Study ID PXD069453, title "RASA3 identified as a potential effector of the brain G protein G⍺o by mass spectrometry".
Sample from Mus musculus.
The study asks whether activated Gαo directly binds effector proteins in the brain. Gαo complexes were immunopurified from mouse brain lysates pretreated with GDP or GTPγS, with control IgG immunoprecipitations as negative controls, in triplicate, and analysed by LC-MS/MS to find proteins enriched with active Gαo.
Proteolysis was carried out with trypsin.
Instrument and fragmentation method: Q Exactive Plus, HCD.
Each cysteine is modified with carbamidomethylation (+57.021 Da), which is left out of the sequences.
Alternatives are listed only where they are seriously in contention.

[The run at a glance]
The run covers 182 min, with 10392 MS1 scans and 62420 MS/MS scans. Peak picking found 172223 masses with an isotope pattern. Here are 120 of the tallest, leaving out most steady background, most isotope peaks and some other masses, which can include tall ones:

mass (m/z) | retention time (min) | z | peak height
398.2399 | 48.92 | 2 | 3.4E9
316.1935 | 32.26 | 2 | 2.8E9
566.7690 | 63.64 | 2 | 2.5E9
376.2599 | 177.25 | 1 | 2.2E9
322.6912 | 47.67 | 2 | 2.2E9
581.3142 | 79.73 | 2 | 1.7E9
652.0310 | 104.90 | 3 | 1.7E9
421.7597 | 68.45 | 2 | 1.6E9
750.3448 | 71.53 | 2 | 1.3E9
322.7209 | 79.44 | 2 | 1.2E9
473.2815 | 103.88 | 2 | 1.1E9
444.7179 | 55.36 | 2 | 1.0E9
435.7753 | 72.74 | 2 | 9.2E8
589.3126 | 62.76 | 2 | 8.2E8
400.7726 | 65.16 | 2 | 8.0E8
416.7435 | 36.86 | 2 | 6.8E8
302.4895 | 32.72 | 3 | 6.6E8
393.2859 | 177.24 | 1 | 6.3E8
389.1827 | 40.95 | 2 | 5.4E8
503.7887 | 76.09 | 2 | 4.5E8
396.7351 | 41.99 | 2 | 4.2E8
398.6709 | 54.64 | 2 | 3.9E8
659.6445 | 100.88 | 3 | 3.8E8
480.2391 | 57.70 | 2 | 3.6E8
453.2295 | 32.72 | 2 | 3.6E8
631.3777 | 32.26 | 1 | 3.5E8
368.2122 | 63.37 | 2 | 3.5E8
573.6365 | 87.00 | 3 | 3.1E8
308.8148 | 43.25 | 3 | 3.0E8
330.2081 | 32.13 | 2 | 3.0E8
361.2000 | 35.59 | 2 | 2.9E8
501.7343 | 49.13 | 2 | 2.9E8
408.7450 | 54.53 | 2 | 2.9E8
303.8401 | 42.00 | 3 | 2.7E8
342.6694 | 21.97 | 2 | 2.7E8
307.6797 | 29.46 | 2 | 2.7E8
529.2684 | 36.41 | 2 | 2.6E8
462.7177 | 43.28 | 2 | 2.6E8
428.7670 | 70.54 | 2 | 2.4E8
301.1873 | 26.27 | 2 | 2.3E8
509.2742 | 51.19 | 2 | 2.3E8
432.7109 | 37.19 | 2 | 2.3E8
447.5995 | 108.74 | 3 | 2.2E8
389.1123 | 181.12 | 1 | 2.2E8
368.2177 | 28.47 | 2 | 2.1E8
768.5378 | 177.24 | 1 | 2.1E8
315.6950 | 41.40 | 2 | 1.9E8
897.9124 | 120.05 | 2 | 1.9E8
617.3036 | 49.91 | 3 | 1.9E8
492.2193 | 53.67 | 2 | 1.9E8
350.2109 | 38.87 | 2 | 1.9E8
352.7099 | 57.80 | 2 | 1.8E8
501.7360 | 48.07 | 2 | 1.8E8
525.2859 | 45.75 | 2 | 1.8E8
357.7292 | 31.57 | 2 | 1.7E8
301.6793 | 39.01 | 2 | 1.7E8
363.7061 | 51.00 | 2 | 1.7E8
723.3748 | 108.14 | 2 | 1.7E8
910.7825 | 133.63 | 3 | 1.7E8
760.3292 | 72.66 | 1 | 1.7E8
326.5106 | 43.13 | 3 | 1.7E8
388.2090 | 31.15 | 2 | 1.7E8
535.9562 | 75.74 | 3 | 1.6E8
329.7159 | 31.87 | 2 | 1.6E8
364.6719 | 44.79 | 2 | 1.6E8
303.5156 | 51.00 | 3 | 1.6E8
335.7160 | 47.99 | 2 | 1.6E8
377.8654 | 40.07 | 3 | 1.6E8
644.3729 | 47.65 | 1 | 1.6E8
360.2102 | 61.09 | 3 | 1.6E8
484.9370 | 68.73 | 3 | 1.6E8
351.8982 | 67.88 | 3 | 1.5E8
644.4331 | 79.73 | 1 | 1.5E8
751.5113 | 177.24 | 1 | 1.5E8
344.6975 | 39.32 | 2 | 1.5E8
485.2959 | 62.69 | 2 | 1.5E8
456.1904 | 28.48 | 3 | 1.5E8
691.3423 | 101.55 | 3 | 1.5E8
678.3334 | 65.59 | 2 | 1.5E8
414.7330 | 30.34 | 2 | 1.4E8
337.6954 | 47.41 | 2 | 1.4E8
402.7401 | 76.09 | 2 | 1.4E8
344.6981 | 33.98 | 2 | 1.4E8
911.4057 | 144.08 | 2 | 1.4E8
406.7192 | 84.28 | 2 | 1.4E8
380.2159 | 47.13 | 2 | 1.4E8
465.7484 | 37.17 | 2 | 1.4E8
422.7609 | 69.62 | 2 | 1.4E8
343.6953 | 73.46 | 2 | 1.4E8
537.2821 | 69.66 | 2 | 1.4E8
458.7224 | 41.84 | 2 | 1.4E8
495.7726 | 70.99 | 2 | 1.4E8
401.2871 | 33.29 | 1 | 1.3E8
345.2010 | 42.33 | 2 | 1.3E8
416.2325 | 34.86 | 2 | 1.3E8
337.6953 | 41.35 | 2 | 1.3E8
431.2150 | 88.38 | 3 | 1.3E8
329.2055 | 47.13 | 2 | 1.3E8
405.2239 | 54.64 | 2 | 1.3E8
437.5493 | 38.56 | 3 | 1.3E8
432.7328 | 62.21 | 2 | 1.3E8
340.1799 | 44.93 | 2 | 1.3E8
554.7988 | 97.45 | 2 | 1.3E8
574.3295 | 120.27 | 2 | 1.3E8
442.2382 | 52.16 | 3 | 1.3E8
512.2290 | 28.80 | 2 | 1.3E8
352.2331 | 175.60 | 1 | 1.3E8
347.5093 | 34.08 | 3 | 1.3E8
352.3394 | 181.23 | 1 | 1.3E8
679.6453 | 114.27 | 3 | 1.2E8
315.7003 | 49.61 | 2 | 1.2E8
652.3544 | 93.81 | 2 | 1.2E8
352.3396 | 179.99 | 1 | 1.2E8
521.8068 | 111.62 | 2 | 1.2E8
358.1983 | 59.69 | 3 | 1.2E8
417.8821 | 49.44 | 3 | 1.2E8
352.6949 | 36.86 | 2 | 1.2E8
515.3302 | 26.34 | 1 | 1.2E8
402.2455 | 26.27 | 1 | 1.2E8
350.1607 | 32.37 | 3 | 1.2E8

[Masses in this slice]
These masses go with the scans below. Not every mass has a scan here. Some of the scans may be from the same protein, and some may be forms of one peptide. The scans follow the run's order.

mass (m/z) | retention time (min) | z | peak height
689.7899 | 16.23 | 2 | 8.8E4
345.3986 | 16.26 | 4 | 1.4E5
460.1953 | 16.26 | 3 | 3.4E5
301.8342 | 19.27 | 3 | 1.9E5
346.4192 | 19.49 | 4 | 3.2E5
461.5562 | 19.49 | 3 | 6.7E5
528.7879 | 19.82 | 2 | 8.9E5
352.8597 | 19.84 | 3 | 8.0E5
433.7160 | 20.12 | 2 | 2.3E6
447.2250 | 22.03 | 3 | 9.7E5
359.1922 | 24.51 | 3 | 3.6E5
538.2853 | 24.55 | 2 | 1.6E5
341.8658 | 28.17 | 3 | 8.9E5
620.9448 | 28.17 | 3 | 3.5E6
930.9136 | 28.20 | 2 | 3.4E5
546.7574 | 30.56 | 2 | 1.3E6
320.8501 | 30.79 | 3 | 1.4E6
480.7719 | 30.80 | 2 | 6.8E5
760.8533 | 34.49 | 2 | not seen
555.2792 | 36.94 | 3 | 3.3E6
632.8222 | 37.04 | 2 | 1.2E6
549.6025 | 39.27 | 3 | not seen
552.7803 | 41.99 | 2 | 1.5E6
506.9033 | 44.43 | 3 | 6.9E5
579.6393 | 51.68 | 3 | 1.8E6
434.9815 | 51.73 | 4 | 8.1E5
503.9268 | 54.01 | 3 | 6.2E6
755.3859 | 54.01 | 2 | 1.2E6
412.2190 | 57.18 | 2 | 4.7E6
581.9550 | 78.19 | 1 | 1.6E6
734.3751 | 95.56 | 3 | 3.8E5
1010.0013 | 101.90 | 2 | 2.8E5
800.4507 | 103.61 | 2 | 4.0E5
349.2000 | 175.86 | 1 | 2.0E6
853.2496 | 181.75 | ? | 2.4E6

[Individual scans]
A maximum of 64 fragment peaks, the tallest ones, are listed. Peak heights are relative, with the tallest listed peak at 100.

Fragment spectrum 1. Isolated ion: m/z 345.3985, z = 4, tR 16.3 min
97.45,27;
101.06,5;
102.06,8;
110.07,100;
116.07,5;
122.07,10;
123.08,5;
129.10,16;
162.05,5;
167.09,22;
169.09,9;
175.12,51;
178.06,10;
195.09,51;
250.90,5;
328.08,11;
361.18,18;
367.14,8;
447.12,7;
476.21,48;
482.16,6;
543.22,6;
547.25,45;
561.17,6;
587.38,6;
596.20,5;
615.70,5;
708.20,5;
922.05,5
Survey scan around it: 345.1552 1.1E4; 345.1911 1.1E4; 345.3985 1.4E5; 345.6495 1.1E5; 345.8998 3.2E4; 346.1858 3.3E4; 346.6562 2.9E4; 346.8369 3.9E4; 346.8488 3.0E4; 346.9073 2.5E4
Best match: VGHGDDNHADADR
Estimated confidence: 0.90
Annotated peaks: {"y1": 175.12, "y3": 361.18, "y4": 476.21, "y5": 547.25, "y10 2+": 543.22, "a2": 129.10, "int. GH-CO": 167.09, "int. GH": 195.09, "int. DNH": 367.14, "int. DDNH": 482.16, "immonium H": 110.07}

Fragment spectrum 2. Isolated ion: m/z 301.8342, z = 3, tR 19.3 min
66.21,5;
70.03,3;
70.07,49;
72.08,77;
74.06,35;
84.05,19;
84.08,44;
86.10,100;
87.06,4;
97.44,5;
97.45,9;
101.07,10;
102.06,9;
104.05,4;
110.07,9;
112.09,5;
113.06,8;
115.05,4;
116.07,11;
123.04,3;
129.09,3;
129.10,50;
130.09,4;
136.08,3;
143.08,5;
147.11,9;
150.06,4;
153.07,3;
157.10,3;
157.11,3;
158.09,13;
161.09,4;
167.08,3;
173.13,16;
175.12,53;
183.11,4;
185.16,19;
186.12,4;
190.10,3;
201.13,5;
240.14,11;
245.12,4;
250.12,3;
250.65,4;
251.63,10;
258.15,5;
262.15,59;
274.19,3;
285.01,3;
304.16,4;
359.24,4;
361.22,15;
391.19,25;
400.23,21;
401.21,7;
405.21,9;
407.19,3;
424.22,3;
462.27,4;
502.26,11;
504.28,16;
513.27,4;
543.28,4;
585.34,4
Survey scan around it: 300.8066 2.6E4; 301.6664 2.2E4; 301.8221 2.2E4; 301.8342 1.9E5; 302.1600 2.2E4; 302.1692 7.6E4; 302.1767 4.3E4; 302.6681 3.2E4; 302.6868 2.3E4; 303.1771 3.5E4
Best match: KEPSTVSR
Estimated confidence: 0.98
Annotated peaks: {"y1": 175.12, "y2": 262.15, "y3": 361.22, "y4": 462.27, "b2": 258.15, "b5": 543.28, "y1-H2O": 157.11, "y1-NH3": 158.09, "y2-NH3": 245.12, "b2-H2O": 240.14, "b4-H2O": 424.22, "immonium P": 70.07, "immonium V": 72.08, "immonium T": 74.06, "immonium E-H2O": 84.05, "immonium K-NH3": 84.08, "immonium E": 102.06, "immonium R-NH3": 112.09}

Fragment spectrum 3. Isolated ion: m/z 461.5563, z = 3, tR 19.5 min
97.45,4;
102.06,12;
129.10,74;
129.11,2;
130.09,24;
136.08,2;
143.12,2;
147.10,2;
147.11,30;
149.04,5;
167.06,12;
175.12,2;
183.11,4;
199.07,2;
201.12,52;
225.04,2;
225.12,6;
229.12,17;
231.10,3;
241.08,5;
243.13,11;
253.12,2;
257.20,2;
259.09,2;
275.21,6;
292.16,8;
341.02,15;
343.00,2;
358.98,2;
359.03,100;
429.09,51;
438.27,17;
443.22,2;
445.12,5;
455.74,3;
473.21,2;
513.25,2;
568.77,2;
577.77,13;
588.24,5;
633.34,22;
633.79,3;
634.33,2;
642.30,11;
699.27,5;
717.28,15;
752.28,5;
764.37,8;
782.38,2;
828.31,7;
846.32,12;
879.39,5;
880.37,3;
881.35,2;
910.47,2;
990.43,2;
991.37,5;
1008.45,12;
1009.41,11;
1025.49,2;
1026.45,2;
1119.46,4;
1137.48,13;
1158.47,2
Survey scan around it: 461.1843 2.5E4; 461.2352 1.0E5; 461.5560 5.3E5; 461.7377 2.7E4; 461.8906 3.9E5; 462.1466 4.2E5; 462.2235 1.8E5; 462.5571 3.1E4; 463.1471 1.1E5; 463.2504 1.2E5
Best match: VEEDSNRDYKK
Estimated confidence: 0.99
Annotated peaks: {"y1": 147.11, "y2": 275.21, "y3": 438.27, "y7": 910.47, "y7 2+": 455.74, "y8": 1025.49, "y8 2+": 513.25, "y9 2+": 577.77, "y10 2+": 642.30, "b2": 229.12, "y1-H2O": 129.10, "y1-NH3": 130.09, "y2-H2O": 257.20, "y9-H2O 2+": 568.77, "y10-NH3 2+": 633.79, "a2": 201.12, "int. DSNR": 473.21, "immonium E": 102.06, "immonium R": 129.11, "immonium Y": 136.08}

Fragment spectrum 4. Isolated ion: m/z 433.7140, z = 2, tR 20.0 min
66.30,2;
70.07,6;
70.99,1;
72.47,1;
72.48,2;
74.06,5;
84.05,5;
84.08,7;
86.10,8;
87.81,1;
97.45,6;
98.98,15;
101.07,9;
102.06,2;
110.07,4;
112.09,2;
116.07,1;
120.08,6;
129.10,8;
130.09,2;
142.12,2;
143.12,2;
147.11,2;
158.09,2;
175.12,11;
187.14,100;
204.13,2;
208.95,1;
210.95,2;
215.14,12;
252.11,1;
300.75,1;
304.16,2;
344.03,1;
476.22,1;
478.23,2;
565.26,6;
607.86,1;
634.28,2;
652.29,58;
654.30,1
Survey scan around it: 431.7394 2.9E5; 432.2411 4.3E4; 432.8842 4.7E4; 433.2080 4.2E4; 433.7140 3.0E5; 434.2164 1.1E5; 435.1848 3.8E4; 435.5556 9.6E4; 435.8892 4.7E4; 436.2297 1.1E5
Best match: TISSSSER
Estimated confidence: 0.99
Annotated peaks: {"y1": 175.12, "y2": 304.16, "y4": 478.23, "y5": 565.26, "y6": 652.29, "b2": 215.14, "y1-NH3": 158.09, "y6-H2O": 634.28, "a1": 74.06, "a2": 187.14, "immonium E-H2O": 84.05, "immonium L/I": 86.10, "immonium E": 102.06, "immonium R-NH3": 112.09}

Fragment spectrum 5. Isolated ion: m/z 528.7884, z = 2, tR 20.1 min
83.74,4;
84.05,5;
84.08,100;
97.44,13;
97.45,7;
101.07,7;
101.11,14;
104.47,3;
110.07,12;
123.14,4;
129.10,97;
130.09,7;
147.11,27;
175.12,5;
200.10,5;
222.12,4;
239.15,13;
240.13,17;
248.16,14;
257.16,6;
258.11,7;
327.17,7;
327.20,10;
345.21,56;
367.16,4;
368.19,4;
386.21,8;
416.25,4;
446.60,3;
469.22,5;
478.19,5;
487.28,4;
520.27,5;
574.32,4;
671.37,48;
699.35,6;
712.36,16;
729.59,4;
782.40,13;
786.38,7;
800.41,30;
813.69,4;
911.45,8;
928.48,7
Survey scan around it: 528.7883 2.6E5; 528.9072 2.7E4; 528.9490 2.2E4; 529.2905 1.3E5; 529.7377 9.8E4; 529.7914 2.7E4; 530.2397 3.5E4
Best match: KQEPSAAPTK
Estimated confidence: 0.99
Annotated peaks: {"y1": 147.11, "y2": 248.16, "y3": 345.21, "y4": 416.25, "y6": 574.32, "y7": 671.37, "y8": 800.41, "y9": 928.48, "b2": 257.16, "b3": 386.21, "b7": 712.36, "y1-H2O": 129.10, "y1-NH3": 130.09, "y3-H2O": 327.20, "y8-H2O": 782.40, "y9-NH3": 911.45, "b2-H2O": 239.15, "b2-NH3": 240.13, "b3-H2O": 368.19, "a1": 101.11, "precursor-NH3 2+": 520.27, "int. QE": 258.11, "int. PSAA": 327.17, "immonium E-H2O": 84.05, "immonium K-NH3": 84.08, "immonium Q": 101.07}

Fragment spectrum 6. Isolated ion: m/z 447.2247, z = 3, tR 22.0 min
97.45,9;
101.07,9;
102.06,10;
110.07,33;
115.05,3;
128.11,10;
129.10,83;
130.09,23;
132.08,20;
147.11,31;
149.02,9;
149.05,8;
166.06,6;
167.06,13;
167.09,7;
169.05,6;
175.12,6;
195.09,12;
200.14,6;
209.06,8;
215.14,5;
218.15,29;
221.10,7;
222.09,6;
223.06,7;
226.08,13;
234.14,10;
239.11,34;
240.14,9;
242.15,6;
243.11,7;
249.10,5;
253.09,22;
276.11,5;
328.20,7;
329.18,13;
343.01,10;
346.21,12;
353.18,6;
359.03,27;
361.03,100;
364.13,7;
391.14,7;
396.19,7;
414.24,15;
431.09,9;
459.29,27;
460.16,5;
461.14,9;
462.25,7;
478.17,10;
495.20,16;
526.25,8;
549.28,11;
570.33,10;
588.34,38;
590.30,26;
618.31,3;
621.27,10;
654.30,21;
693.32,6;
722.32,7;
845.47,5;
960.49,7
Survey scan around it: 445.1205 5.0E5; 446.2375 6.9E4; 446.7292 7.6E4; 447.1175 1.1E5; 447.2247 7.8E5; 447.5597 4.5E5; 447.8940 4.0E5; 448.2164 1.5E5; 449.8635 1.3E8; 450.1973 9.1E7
Best match: NQHDEKELQAK
Estimated confidence: 0.99
Annotated peaks: {"y1": 147.11, "y2": 218.15, "y3": 346.21, "y4": 459.29, "y5": 588.34, "y7": 845.47, "y9 2+": 549.28, "b2": 243.11, "b4": 495.20, "y1-H2O": 129.10, "y1-NH3": 130.09, "y2-H2O": 200.14, "y3-H2O": 328.20, "y3-NH3": 329.18, "y5-H2O": 570.33, "y7-H2O 2+": 414.24, "b2-NH3": 226.08, "b4-NH3": 478.17, "immonium Q": 101.07, "immonium E": 102.06, "immonium H": 110.07}

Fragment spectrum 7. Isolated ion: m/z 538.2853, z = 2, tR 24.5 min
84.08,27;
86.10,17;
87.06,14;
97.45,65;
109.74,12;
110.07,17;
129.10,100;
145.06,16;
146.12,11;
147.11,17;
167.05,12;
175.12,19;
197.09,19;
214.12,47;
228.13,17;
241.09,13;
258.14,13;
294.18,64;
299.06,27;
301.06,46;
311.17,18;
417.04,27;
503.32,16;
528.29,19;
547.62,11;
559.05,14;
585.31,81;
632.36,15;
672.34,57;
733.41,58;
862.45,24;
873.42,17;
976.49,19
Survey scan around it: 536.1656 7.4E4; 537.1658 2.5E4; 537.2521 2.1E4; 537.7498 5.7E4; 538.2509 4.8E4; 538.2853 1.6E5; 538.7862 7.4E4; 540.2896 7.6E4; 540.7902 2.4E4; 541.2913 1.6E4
Best match: VNETEVKEK
Estimated confidence: 0.99
Annotated peaks: {"y1": 147.11, "y4": 503.32, "y5": 632.36, "y6": 733.41, "y7": 862.45, "y8": 976.49, "b2": 214.12, "y1-H2O": 129.10, "y2-H2O": 258.14, "b2-NH3": 197.09, "immonium K-NH3": 84.08, "immonium N": 87.06}

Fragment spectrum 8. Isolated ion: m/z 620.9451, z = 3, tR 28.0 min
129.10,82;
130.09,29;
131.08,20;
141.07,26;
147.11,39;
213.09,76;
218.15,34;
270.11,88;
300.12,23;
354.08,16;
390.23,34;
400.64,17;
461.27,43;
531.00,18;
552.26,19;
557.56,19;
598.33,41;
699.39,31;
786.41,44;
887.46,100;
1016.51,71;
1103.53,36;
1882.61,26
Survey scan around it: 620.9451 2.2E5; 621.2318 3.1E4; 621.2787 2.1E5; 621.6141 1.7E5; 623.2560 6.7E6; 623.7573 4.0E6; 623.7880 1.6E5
Best match: ASGPDSENSETSTHATAAK
Estimated confidence: 0.99
Annotated peaks: {"y1": 147.11, "y2": 218.15, "y4": 390.23, "y5": 461.27, "y6": 598.33, "y7": 699.39, "y8": 786.41, "y9": 887.46, "y10": 1016.51, "y11": 1103.53, "y11 2+": 552.26, "y1-H2O": 129.10, "y1-NH3": 130.09, "b2-H2O": 141.07, "a2": 131.08, "int. PD": 213.09, "int. GPD": 270.11, "int. PDS": 300.12}

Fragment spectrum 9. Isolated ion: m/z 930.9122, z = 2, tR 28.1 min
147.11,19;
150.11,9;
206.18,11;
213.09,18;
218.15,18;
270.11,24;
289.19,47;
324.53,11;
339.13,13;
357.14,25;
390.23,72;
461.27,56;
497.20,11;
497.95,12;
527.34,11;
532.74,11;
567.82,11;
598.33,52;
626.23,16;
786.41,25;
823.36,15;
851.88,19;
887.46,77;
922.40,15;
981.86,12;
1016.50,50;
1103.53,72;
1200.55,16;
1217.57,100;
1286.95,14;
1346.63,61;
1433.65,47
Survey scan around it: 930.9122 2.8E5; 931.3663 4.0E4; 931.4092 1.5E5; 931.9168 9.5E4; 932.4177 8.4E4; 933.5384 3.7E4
The same neutral mass as scan 8, at another charge and at about the same time. Recurring here: that scan's y2, y4, y5, y6, y8, y9, y10 and y11.
Best match: ASGPDSENSETSTHATAAK
Estimated confidence: 0.99
Annotated peaks: {"y1": 147.11, "y2": 218.15, "y3": 289.19, "y4": 390.23, "y5": 461.27, "y6": 598.33, "y8": 786.41, "y9": 887.46, "y10": 1016.50, "y11": 1103.53, "y12": 1217.57, "y13": 1346.63, "y14": 1433.65, "y16 2+": 823.36, "y17 2+": 851.88, "y12-NH3": 1200.55, "b6-H2O": 497.20, "b7-H2O": 626.23, "precursor-NH3 2+": 922.40, "int. PD": 213.09, "int. GPD": 270.11, "int. SGPD": 357.14}

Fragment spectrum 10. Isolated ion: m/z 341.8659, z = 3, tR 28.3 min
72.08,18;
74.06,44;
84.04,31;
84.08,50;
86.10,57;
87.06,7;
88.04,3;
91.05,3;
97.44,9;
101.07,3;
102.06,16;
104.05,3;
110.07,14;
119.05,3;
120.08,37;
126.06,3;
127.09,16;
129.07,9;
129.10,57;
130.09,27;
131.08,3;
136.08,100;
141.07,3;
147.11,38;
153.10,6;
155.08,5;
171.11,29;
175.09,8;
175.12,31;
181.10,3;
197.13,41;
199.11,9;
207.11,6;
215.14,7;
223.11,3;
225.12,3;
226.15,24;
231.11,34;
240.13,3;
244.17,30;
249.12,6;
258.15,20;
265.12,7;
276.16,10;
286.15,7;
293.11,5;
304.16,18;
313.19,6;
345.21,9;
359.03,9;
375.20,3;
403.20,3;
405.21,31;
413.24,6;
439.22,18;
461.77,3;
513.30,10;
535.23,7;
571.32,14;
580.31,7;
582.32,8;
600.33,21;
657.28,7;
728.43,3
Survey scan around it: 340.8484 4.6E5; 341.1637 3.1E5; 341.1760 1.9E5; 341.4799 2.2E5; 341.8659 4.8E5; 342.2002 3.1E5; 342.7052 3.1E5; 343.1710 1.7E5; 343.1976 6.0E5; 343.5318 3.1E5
Best match: TPPKSPATPK
Estimated confidence: 0.99
Annotated peaks: {"y1": 147.11, "y1 2+": 74.06, "y2": 244.17, "y3": 345.21, "y5": 513.30, "y6": 600.33, "y7": 728.43, "y8 2+": 413.24, "y9 2+": 461.77, "b2": 199.11, "y1-H2O": 129.10, "y1-NH3": 130.09, "y2-H2O": 226.15, "y6-H2O": 582.32, "b2-H2O": 181.10, "a2": 171.11, "int. PKS": 313.19, "immonium K-NH3": 84.08}

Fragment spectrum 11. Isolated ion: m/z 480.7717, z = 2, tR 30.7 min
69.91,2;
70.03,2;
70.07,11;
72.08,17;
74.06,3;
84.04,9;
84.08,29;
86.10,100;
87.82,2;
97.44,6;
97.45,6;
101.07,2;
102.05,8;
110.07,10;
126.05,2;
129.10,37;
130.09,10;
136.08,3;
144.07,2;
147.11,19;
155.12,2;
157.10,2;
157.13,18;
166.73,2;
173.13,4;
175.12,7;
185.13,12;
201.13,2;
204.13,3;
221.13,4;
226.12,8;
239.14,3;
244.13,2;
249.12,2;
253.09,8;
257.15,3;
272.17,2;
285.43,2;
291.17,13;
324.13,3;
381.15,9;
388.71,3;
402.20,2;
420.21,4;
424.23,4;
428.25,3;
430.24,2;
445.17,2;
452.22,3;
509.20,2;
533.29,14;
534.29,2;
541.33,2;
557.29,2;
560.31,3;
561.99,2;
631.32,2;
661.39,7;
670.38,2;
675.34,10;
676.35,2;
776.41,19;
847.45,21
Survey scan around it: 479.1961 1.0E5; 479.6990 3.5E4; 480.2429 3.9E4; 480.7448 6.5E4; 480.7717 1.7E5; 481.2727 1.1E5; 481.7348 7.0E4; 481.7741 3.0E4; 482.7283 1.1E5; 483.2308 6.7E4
Best match: IADKIESGK
Estimated confidence: 0.99
Annotated peaks: {"y1": 147.11, "y2": 204.13, "y3": 291.17, "y4": 420.21, "y5": 533.29, "y6": 661.39, "y7": 776.41, "y7 2+": 388.71, "y8": 847.45, "y8 2+": 424.23, "b2": 185.13, "b4": 428.25, "b5": 541.33, "b6": 670.38, "y1-H2O": 129.10, "y1-NH3": 130.09, "y4-H2O": 402.20, "a2": 157.13, "int. DK": 244.13, "immonium E-H2O": 84.04, "immonium K-NH3": 84.08, "immonium L/I": 86.10, "immonium E": 102.05}

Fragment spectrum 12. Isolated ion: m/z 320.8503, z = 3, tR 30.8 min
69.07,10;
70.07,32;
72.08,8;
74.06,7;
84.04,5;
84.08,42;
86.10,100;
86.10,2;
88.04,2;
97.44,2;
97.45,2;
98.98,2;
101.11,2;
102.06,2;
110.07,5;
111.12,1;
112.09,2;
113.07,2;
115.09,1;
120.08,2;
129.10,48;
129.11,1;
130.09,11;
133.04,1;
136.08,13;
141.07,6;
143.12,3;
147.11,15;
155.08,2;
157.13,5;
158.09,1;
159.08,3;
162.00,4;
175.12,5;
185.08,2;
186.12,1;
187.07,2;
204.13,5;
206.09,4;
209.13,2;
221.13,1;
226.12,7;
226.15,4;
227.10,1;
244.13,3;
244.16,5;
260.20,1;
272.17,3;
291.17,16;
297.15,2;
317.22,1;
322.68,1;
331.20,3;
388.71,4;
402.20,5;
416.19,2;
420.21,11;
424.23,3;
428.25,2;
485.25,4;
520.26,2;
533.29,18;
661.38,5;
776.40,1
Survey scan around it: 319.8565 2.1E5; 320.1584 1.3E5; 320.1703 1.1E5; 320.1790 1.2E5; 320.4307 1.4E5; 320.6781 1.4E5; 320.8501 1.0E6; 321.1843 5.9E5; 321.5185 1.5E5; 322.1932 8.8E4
The same neutral mass as scan 11, in a different charge state and at about the same time. Recurring here: that scan's y1, y2, y3, y4, y5, y6, y7 2+ and y8 2+.
Best match: IADKIESGK
Estimated confidence: 0.99
Annotated peaks: {"y1": 147.11, "y1 2+": 74.06, "y2": 204.13, "y3": 291.17, "y4": 420.21, "y5": 533.29, "y6": 661.38, "y6 2+": 331.20, "y7 2+": 388.71, "y8 2+": 424.23, "b4": 428.25, "y1-H2O": 129.10, "y1-NH3": 130.09, "y2-H2O": 186.12, "y4-H2O": 402.20, "y6-NH3 2+": 322.68, "a2": 157.13, "int. AD-CO": 159.08, "int. AD": 187.07, "int. DK": 244.13, "immonium E-H2O": 84.04, "immonium K-NH3": 84.08, "immonium L/I": 86.10, "immonium D": 88.04, "immonium K": 101.11, "immonium E": 102.06}

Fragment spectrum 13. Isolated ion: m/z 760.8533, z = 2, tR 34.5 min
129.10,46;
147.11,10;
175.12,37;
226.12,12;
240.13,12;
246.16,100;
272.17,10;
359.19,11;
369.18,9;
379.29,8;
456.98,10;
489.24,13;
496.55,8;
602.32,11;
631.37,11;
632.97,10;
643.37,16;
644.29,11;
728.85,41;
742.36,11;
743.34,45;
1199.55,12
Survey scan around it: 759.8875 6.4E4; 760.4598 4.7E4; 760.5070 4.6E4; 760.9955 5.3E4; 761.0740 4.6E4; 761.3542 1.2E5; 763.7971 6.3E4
Best match: KEEEQQM[+15.9949]LQDAR
Estimated confidence: 0.90
Annotated peaks: {"y1": 175.12, "y2": 246.16, "y4": 489.24, "y5": 602.32, "b5": 644.29, "y10-CH4SO": 1199.55, "b2-H2O": 240.13, "b3-H2O": 369.18, "a3": 359.19, "precursor-CH4SO 2+": 728.85}

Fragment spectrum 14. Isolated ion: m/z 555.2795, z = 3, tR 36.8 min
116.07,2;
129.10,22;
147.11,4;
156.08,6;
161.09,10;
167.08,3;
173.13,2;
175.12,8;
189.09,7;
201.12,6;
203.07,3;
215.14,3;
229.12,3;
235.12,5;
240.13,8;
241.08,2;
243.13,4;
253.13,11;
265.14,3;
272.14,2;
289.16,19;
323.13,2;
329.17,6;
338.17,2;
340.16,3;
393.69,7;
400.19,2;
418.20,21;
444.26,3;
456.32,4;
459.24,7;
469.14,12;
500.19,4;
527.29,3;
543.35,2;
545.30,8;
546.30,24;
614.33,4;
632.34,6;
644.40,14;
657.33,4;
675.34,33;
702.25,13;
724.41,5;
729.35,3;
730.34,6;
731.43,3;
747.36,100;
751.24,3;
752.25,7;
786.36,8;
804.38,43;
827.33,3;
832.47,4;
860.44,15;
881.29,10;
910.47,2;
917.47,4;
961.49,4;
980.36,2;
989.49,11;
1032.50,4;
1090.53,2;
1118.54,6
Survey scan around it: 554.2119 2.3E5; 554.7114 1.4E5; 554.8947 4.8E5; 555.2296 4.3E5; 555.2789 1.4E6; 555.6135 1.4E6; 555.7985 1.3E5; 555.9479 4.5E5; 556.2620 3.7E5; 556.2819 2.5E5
Best match: RLSSTSDIEEKENR
Estimated confidence: 0.99
Annotated peaks: {"y1": 175.12, "y2": 289.16, "y3": 418.20, "y4": 546.30, "y5": 675.34, "y5 2+": 338.17, "y6": 804.38, "y7": 917.47, "y7 2+": 459.24, "y8": 1032.50, "b4": 444.26, "b5": 545.30, "b6": 632.34, "b7": 747.36, "b8": 860.44, "b9": 989.49, "b10": 1118.54, "y2-NH3": 272.14, "y3-H2O": 400.19, "y4-NH3 2+": 265.14, "y5-H2O": 657.33, "y5-H2O 2+": 329.17, "y6-H2O 2+": 393.69, "b5-H2O": 527.29, "b6-H2O": 614.33, "b7-H2O": 729.35, "b7-NH3": 730.34, "a9": 961.49, "a10": 1090.53, "int. ST-CO": 161.09, "int. LS-CO": 173.13, "int. ST": 189.09, "int. LS": 201.12, "int. SD": 203.07, "int. IE-CO": 215.14, "int. DI": 229.12, "int. IE": 243.13}

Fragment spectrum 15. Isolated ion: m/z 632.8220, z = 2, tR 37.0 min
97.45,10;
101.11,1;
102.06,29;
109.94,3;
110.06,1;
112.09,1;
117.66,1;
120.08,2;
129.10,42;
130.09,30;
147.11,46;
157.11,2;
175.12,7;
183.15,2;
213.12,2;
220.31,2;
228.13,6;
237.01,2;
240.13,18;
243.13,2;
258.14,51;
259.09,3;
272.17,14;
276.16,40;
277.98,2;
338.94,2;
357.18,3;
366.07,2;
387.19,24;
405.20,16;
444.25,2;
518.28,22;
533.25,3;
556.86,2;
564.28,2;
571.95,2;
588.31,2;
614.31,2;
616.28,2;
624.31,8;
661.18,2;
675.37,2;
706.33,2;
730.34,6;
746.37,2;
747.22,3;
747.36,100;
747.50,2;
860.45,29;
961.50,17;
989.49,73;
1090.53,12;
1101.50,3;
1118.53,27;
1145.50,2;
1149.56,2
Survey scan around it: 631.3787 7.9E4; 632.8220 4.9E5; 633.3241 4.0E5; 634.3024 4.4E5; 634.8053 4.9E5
Compared with scan 14, this peptide measures about 399.19 Da lighter. The peaks in common include scan 14's b4, b7, b8, b9 and b10. Shifted by that mass: scan 14's y4 to 147.11 (y1 here), y5 to 276.16 (y2 here), y6 to 405.20 (y3 here), y7 to 518.28 (y4 here).
Best match: RLSSTSDIEEK
Estimated confidence: 0.99
Annotated peaks: {"y1": 147.11, "y2": 276.16, "y3": 405.20, "y4": 518.28, "b4": 444.25, "b7": 747.36, "b8": 860.45, "b9": 989.49, "b10": 1118.53, "y1-H2O": 129.10, "y1-NH3": 130.09, "y2-H2O": 258.14, "y3-H2O": 387.19, "y5-NH3": 616.28, "y10-H2O": 1090.53, "b7-NH3": 730.34, "b10-NH3": 1101.50, "a9": 961.50, "precursor-NH3 2+": 624.31, "int. IE": 243.13, "int. EE": 259.09, "immonium K": 101.11, "immonium E": 102.06, "immonium R-NH3": 112.09}

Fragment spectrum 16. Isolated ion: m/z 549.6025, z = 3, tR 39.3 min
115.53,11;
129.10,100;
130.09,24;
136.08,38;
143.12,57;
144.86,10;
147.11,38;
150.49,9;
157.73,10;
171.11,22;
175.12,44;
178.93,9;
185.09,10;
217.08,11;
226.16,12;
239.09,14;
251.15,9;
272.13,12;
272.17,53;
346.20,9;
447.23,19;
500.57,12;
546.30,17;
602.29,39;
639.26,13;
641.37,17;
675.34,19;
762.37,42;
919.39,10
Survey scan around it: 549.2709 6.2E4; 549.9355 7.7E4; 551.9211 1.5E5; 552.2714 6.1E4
Best match: KTGSHNM[+15.9949]LSEVANSR
Estimated confidence: 0.90
Annotated peaks: {"y1": 175.12, "y4": 447.23, "y5": 546.30, "y6": 675.34, "y7": 762.37}

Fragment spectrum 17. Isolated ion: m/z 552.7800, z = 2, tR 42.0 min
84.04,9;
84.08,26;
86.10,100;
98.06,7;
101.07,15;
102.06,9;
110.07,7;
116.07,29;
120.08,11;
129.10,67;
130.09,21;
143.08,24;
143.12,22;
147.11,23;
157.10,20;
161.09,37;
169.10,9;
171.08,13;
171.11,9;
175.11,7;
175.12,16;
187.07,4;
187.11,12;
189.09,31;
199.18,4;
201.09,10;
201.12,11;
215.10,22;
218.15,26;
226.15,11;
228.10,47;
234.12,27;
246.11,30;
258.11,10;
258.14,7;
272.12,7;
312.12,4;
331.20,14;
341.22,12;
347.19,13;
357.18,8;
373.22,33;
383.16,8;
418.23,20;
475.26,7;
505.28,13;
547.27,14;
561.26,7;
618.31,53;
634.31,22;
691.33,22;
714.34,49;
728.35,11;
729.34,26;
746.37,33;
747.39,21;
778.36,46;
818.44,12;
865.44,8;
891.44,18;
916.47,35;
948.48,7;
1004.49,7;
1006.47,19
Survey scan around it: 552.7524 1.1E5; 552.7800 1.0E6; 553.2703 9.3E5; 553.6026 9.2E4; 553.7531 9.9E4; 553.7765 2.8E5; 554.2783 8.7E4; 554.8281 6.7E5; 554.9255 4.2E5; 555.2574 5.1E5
Best match: STGLQAEAEAK
Estimated confidence: 0.99
Annotated peaks: {"y1": 147.11, "y2": 218.15, "y3": 347.19, "y4": 418.23, "y5": 547.27, "y6": 618.31, "y7": 746.37, "y9": 916.47, "b2": 189.09, "b3": 246.11, "y1-H2O": 129.10, "y1-NH3": 130.09, "y2-NH3": 201.12, "y7-H2O": 728.35, "y7-NH3": 729.34, "b2-H2O": 171.08, "b3-H2O": 228.10, "a2": 161.09, "int. GL-CO": 143.12, "int. GL": 171.11, "int. AE": 201.09, "int. AEA": 272.12, "immonium E-H2O": 84.04, "immonium K-NH3": 84.08, "immonium L/I": 86.10, "immonium Q": 101.07, "immonium E": 102.06}

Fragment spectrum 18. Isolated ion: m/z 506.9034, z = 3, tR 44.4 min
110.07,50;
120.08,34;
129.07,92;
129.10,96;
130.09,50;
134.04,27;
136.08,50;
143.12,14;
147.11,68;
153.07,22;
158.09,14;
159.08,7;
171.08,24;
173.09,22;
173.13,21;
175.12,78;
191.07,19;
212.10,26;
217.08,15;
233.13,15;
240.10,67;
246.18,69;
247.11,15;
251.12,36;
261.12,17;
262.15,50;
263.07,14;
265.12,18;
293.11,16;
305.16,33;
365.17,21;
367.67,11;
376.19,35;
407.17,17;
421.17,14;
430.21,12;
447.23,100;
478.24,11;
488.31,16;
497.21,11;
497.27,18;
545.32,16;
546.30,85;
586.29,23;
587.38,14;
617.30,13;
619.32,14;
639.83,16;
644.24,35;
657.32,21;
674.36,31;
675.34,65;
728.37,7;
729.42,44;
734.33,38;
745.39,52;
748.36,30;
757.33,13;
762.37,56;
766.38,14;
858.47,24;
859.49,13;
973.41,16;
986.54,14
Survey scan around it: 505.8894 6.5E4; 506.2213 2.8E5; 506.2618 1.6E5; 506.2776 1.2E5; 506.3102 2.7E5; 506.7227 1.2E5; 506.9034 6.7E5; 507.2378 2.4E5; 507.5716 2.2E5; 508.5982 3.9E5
Compared with scan 16, this peptide measures about 128.10 Da lighter. Shared peaks include scan 16's y1, y4, y5, y6 and y7.
Best match: TGSHNM[+15.9949]LSEVANSR
Estimated confidence: 0.99
Annotated peaks: {"y1": 175.12, "y2": 262.15, "y3": 376.19, "y4": 447.23, "y5": 546.30, "y6": 675.34, "y7": 762.37, "b2": 159.08, "b5": 497.21, "b6": 644.24, "b7": 757.33, "b9": 973.41, "y1-NH3": 158.09, "y4-NH3": 430.21, "y6-H2O": 657.32, "immonium H": 110.07}

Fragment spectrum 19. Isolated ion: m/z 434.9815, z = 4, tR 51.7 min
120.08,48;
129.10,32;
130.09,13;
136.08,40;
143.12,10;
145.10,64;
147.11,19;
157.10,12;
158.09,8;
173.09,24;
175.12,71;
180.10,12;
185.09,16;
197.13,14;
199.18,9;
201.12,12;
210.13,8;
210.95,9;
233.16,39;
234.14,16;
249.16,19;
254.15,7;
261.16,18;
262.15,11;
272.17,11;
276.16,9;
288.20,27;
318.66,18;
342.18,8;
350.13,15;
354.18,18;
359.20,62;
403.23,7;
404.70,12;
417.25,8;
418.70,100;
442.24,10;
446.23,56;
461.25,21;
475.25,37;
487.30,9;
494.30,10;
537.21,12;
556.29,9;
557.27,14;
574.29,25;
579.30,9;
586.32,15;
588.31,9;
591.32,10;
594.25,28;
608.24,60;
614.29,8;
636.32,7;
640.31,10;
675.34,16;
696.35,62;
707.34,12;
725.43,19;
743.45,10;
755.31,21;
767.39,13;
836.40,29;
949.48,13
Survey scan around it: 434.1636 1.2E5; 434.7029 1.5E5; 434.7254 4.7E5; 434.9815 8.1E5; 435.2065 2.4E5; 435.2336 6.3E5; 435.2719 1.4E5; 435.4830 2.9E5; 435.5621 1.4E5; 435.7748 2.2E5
Best match: ARVDHGAEIITQSPSR
Estimated confidence: 0.99
Annotated peaks: {"y1": 175.12, "y2": 262.15, "y3": 359.20, "y3 2+": 180.10, "y4": 446.23, "y5": 574.29, "y6": 675.34, "b4": 442.24, "b5": 579.30, "b6": 636.32, "b6 2+": 318.66, "b7 2+": 354.18, "b8": 836.40, "b8 2+": 418.70, "b9": 949.48, "b9 2+": 475.25, "y1-NH3": 158.09, "y3-NH3": 342.18, "y5-H2O": 556.29, "y5-NH3": 557.27, "b2-H2O": 210.13}

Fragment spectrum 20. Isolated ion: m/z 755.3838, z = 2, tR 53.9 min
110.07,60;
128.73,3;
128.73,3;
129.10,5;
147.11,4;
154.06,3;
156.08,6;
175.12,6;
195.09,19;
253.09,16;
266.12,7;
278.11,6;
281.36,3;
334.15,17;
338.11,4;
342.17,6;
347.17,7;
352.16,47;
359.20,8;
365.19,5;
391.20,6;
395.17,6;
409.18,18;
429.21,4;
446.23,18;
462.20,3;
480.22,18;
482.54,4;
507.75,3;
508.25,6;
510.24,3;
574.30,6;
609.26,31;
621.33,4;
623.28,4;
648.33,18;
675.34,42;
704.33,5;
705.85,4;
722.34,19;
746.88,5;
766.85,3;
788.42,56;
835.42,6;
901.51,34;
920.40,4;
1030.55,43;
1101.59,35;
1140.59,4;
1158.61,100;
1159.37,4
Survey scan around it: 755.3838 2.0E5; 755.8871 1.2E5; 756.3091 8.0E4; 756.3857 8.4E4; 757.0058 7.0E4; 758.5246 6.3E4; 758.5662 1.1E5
Compared with scan 19, the neutral mass is about 227.14 Da lighter. Shared peaks include that scan's y1, y3, y4, y5 and y6. Shifted by that mass: scan 19's b5 to 352.16 (b3 here), b6 to 409.18 (b4 here), b8 to 609.26 (b6 here), b9 to 722.34 (b7 here).
Best match: VDHGAEIITQSPSR
Estimated confidence: 0.99
Annotated peaks: {"y1": 175.12, "y3": 359.20, "y4": 446.23, "y5": 574.30, "y6": 675.34, "y7": 788.42, "y8": 901.51, "y9": 1030.55, "y10": 1101.59, "y11": 1158.61, "y12 2+": 648.33, "y13 2+": 705.85, "b3": 352.16, "b4": 409.18, "b5": 480.22, "b6": 609.26, "b7": 722.34, "b8": 835.42, "y3-NH3": 342.17, "y4-NH3": 429.21, "y11-H2O": 1140.59, "b3-H2O": 334.15, "b7-H2O": 704.33, "int. HG": 195.09, "int. DH": 253.09, "int. HGA": 266.12, "int. HGAE": 395.17, "immonium H": 110.07}

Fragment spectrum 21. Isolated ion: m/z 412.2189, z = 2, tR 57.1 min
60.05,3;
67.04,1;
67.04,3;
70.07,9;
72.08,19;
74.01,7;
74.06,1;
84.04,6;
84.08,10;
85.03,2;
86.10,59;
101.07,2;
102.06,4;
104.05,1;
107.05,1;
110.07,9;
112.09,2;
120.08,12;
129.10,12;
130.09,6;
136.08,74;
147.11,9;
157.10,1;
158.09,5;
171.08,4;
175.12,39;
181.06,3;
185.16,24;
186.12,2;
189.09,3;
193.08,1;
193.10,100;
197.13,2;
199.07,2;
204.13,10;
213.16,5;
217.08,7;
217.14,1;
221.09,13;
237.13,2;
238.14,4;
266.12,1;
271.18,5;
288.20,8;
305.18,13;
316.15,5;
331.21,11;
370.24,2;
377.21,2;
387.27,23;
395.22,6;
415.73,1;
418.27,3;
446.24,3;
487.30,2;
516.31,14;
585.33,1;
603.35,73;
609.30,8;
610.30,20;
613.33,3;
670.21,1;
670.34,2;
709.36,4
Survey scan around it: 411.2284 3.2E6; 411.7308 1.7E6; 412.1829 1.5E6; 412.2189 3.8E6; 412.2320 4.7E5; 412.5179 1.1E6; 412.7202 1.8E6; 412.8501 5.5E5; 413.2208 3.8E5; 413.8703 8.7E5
Best match: GYSEVLR
Estimated confidence: 0.99
Annotated peaks: {"y1": 175.12, "y2": 288.20, "y3": 387.27, "y4": 516.31, "y5": 603.35, "b2": 221.09, "y1-NH3": 158.09, "y2-NH3": 271.18, "y3-NH3": 370.24, "y5-H2O": 585.33, "a2": 193.10, "int. VL-CO": 185.16, "int. SE-CO": 189.09, "int. SE-H2O": 199.07, "int. VL": 213.16, "int. SE": 217.08, "int. SEV": 316.15, "immonium S": 60.05, "immonium V": 72.08, "immonium E-H2O": 84.04, "immonium L/I": 86.10, "immonium E": 102.06, "immonium R-NH3": 112.09, "immonium Y": 136.08}

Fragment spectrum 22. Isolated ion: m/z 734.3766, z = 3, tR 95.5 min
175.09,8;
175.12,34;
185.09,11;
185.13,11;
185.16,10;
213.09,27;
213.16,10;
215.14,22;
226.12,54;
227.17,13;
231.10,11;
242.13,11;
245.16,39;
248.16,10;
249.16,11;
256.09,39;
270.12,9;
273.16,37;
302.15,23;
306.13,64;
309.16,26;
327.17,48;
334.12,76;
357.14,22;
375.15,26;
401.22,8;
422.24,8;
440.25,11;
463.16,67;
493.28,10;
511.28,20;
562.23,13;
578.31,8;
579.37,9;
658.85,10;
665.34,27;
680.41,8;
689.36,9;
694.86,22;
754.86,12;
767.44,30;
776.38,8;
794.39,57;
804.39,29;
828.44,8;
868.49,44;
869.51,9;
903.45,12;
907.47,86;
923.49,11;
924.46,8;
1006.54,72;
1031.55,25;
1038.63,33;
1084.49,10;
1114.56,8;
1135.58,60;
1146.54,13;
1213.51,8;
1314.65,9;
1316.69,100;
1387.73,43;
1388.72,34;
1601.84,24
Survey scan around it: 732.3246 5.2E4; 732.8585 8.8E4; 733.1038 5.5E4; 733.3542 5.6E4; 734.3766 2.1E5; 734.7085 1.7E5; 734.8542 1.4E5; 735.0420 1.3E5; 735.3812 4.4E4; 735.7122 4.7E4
Best match: GSETPQTIAPSTYTSTYLKR
Estimated confidence: 0.99
Annotated peaks: {"y1": 175.12, "y4": 579.37, "y5": 680.41, "y6": 767.44, "y7": 868.49, "y8": 1031.55, "y11": 1316.69, "y11 2+": 658.85, "y12": 1387.73, "y14": 1601.84, "b4": 375.15, "b3-H2O": 256.09, "b4-H2O": 357.14, "int. TPQ-H2O": 309.16, "int. TPQ": 327.17, "int. PQTI": 440.25, "int. PQTIA": 511.28}
Another precursor seems to contribute: M[+15.9949]WEVLESTTQTK/2 at m/z 734.85, with y2 248.16, b2 334.12, b3 463.16, b4 562.23, y5 578.31, y6 665.34, y7 794.39, y8 907.47, y9 1006.54, y10 1135.58

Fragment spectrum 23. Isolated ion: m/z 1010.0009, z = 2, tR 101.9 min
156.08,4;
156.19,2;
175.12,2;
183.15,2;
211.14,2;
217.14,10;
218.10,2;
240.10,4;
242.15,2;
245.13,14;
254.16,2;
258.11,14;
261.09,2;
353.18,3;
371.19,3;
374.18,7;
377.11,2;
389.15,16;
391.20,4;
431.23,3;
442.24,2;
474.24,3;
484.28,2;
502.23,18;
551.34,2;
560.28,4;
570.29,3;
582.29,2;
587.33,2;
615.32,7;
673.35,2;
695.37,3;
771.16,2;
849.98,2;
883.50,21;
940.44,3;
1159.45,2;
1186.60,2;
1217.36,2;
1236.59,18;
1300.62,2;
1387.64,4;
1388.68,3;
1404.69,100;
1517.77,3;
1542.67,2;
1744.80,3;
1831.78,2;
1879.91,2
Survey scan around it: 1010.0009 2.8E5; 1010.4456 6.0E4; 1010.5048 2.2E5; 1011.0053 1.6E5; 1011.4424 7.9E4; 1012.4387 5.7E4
Best match: IMEQIPAPAQNTFSASSAR
Estimated confidence: 0.90
Annotated peaks: {"y1": 175.12, "y9": 940.44, "y12": 1236.59, "y14": 1404.69, "y15": 1517.77, "b2": 245.13, "b3": 374.18, "b4": 502.23, "b5": 615.32, "y6-H2O": 560.28, "a2": 217.14, "a4": 474.24, "int. IP-CO": 183.15, "int. IP": 211.14, "int. EQ-H2O": 240.10, "int. QI": 242.15, "int. EQ": 258.11, "int. ME": 261.09, "int. EQI-H2O": 353.18, "int. EQI": 371.19, "int. MEQ": 389.15}

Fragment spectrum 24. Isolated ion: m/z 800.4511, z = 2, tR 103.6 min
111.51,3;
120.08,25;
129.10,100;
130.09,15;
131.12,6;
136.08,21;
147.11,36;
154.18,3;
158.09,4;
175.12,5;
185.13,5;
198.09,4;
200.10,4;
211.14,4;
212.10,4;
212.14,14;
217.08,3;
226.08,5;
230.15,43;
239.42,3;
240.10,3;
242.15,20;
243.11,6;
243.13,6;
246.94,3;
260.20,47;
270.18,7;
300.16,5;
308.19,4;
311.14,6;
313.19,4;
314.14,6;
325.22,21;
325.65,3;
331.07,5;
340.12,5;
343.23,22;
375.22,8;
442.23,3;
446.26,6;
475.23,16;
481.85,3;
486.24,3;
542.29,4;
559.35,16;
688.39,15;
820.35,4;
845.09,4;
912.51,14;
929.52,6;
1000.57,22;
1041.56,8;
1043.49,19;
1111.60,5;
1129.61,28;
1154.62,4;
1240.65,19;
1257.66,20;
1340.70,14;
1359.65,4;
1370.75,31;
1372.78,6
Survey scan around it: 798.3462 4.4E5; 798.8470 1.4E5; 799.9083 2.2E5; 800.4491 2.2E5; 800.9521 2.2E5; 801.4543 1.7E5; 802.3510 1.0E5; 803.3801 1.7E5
Best match: TKLQEAQLELADIK
Estimated confidence: 0.99
Annotated peaks: {"y1": 147.11, "y2": 260.20, "y3": 375.22, "y4": 446.26, "y5": 559.35, "y6": 688.39, "y8": 929.52, "y9": 1000.57, "y10": 1129.61, "y11": 1257.66, "y12": 1370.75, "b2": 230.15, "b3": 343.23, "b8": 912.51, "b9": 1041.56, "b12": 1340.70, "y1-H2O": 129.10, "y1-NH3": 130.09, "y10-H2O": 1111.60, "y11-NH3": 1240.65, "b2-H2O": 212.14, "b3-H2O": 325.22, "int. LA": 185.13, "int. AQ": 200.10, "int. LQ": 242.15, "int. LE": 243.13, "int. LAD": 300.16, "int. AQL": 313.19}

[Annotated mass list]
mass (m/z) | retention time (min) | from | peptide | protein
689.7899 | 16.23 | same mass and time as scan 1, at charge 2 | VGHGDDNHADADR | Mtmr1
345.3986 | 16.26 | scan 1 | VGHGDDNHADADR | Mtmr1
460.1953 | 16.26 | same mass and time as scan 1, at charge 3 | VGHGDDNHADADR | Mtmr1
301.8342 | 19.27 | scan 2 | KEPSTVSR | Map2
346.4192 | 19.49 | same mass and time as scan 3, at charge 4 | VEEDSNRDYKK | Ppp1r12b
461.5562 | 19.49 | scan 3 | VEEDSNRDYKK | Ppp1r12b
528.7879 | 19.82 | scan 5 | KQEPSAAPTK | Ppp1r12b
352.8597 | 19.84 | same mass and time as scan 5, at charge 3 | KQEPSAAPTK | Ppp1r12b
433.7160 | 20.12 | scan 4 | TISSSSER | Mtmr1
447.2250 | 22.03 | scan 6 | NQHDEKELQAK | Map2
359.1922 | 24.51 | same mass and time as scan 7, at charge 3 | VNETEVKEK | Map2
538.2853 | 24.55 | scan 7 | VNETEVKEK | Map2
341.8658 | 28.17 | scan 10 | TPPKSPATPK | Map2
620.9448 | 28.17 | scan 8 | ASGPDSENSETSTHATAAK | Ppp1r12b
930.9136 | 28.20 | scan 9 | ASGPDSENSETSTHATAAK | Ppp1r12b
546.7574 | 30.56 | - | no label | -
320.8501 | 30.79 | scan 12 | IADKIESGK | Mtmr1
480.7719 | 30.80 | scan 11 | IADKIESGK | Mtmr1
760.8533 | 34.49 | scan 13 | KEEEQQM[+15.9949]LQDAR | Ppp1r12b
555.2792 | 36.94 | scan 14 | RLSSTSDIEEKENR | Ppp1r12b
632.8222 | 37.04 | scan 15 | RLSSTSDIEEK | Ppp1r12b
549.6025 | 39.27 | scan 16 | KTGSHNM[+15.9949]LSEVANSR | Ppp1r12b
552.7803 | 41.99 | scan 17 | STGLQAEAEAK | Nuak1
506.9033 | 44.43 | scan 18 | TGSHNM[+15.9949]LSEVANSR | Ppp1r12b
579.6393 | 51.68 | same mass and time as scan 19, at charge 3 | ARVDHGAEIITQSPSR | Map2
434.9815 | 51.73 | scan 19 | ARVDHGAEIITQSPSR | Map2
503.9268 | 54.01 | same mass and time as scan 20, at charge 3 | VDHGAEIITQSPSR | Map2
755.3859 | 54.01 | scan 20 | VDHGAEIITQSPSR | Map2
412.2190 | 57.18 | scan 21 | GYSEVLR | Ppp1r12b
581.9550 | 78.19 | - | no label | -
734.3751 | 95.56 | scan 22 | GSETPQTIAPSTYTSTYLKR | Ppp1r12b
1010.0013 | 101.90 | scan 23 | IMEQIPAPAQNTFSASSAR | Ppp1r12b
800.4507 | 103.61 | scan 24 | TKLQEAQLELADIK | Ppp1r12b
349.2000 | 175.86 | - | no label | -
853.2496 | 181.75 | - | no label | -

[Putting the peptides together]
- Scans 1, 4, 11 and 12: 3 peptides of Phosphatidylinositol-3-phosphate phosphatase MTMR1 (Mtmr1, Q9Z2C4). These scans cover residues 427-435, 489-501 and 647-654 of its 669 residues.
- Scans 2, 6, 7, 10, 19 and 20: 6 peptides of Microtubule-associated protein 2 (Map2, P20357). These scans cover residues 611-621, 1111-1119, 1453-1460, 1650-1659 and 1771-1786 of its 1828 residues.
- Scans 3, 5, 8, 9, 13, 14, 15, 16, 18, 21, 22, 23 and 24: 12 peptides of Protein phosphatase 1 regulatory subunit 12B (Ppp1r12b, Q8BG95). These scans cover residues 189-200, 228-234, 399-417, 443-457, 500-513, 536-555, 689-698, 749-767, 868-878 and 892-905 of its 976 residues.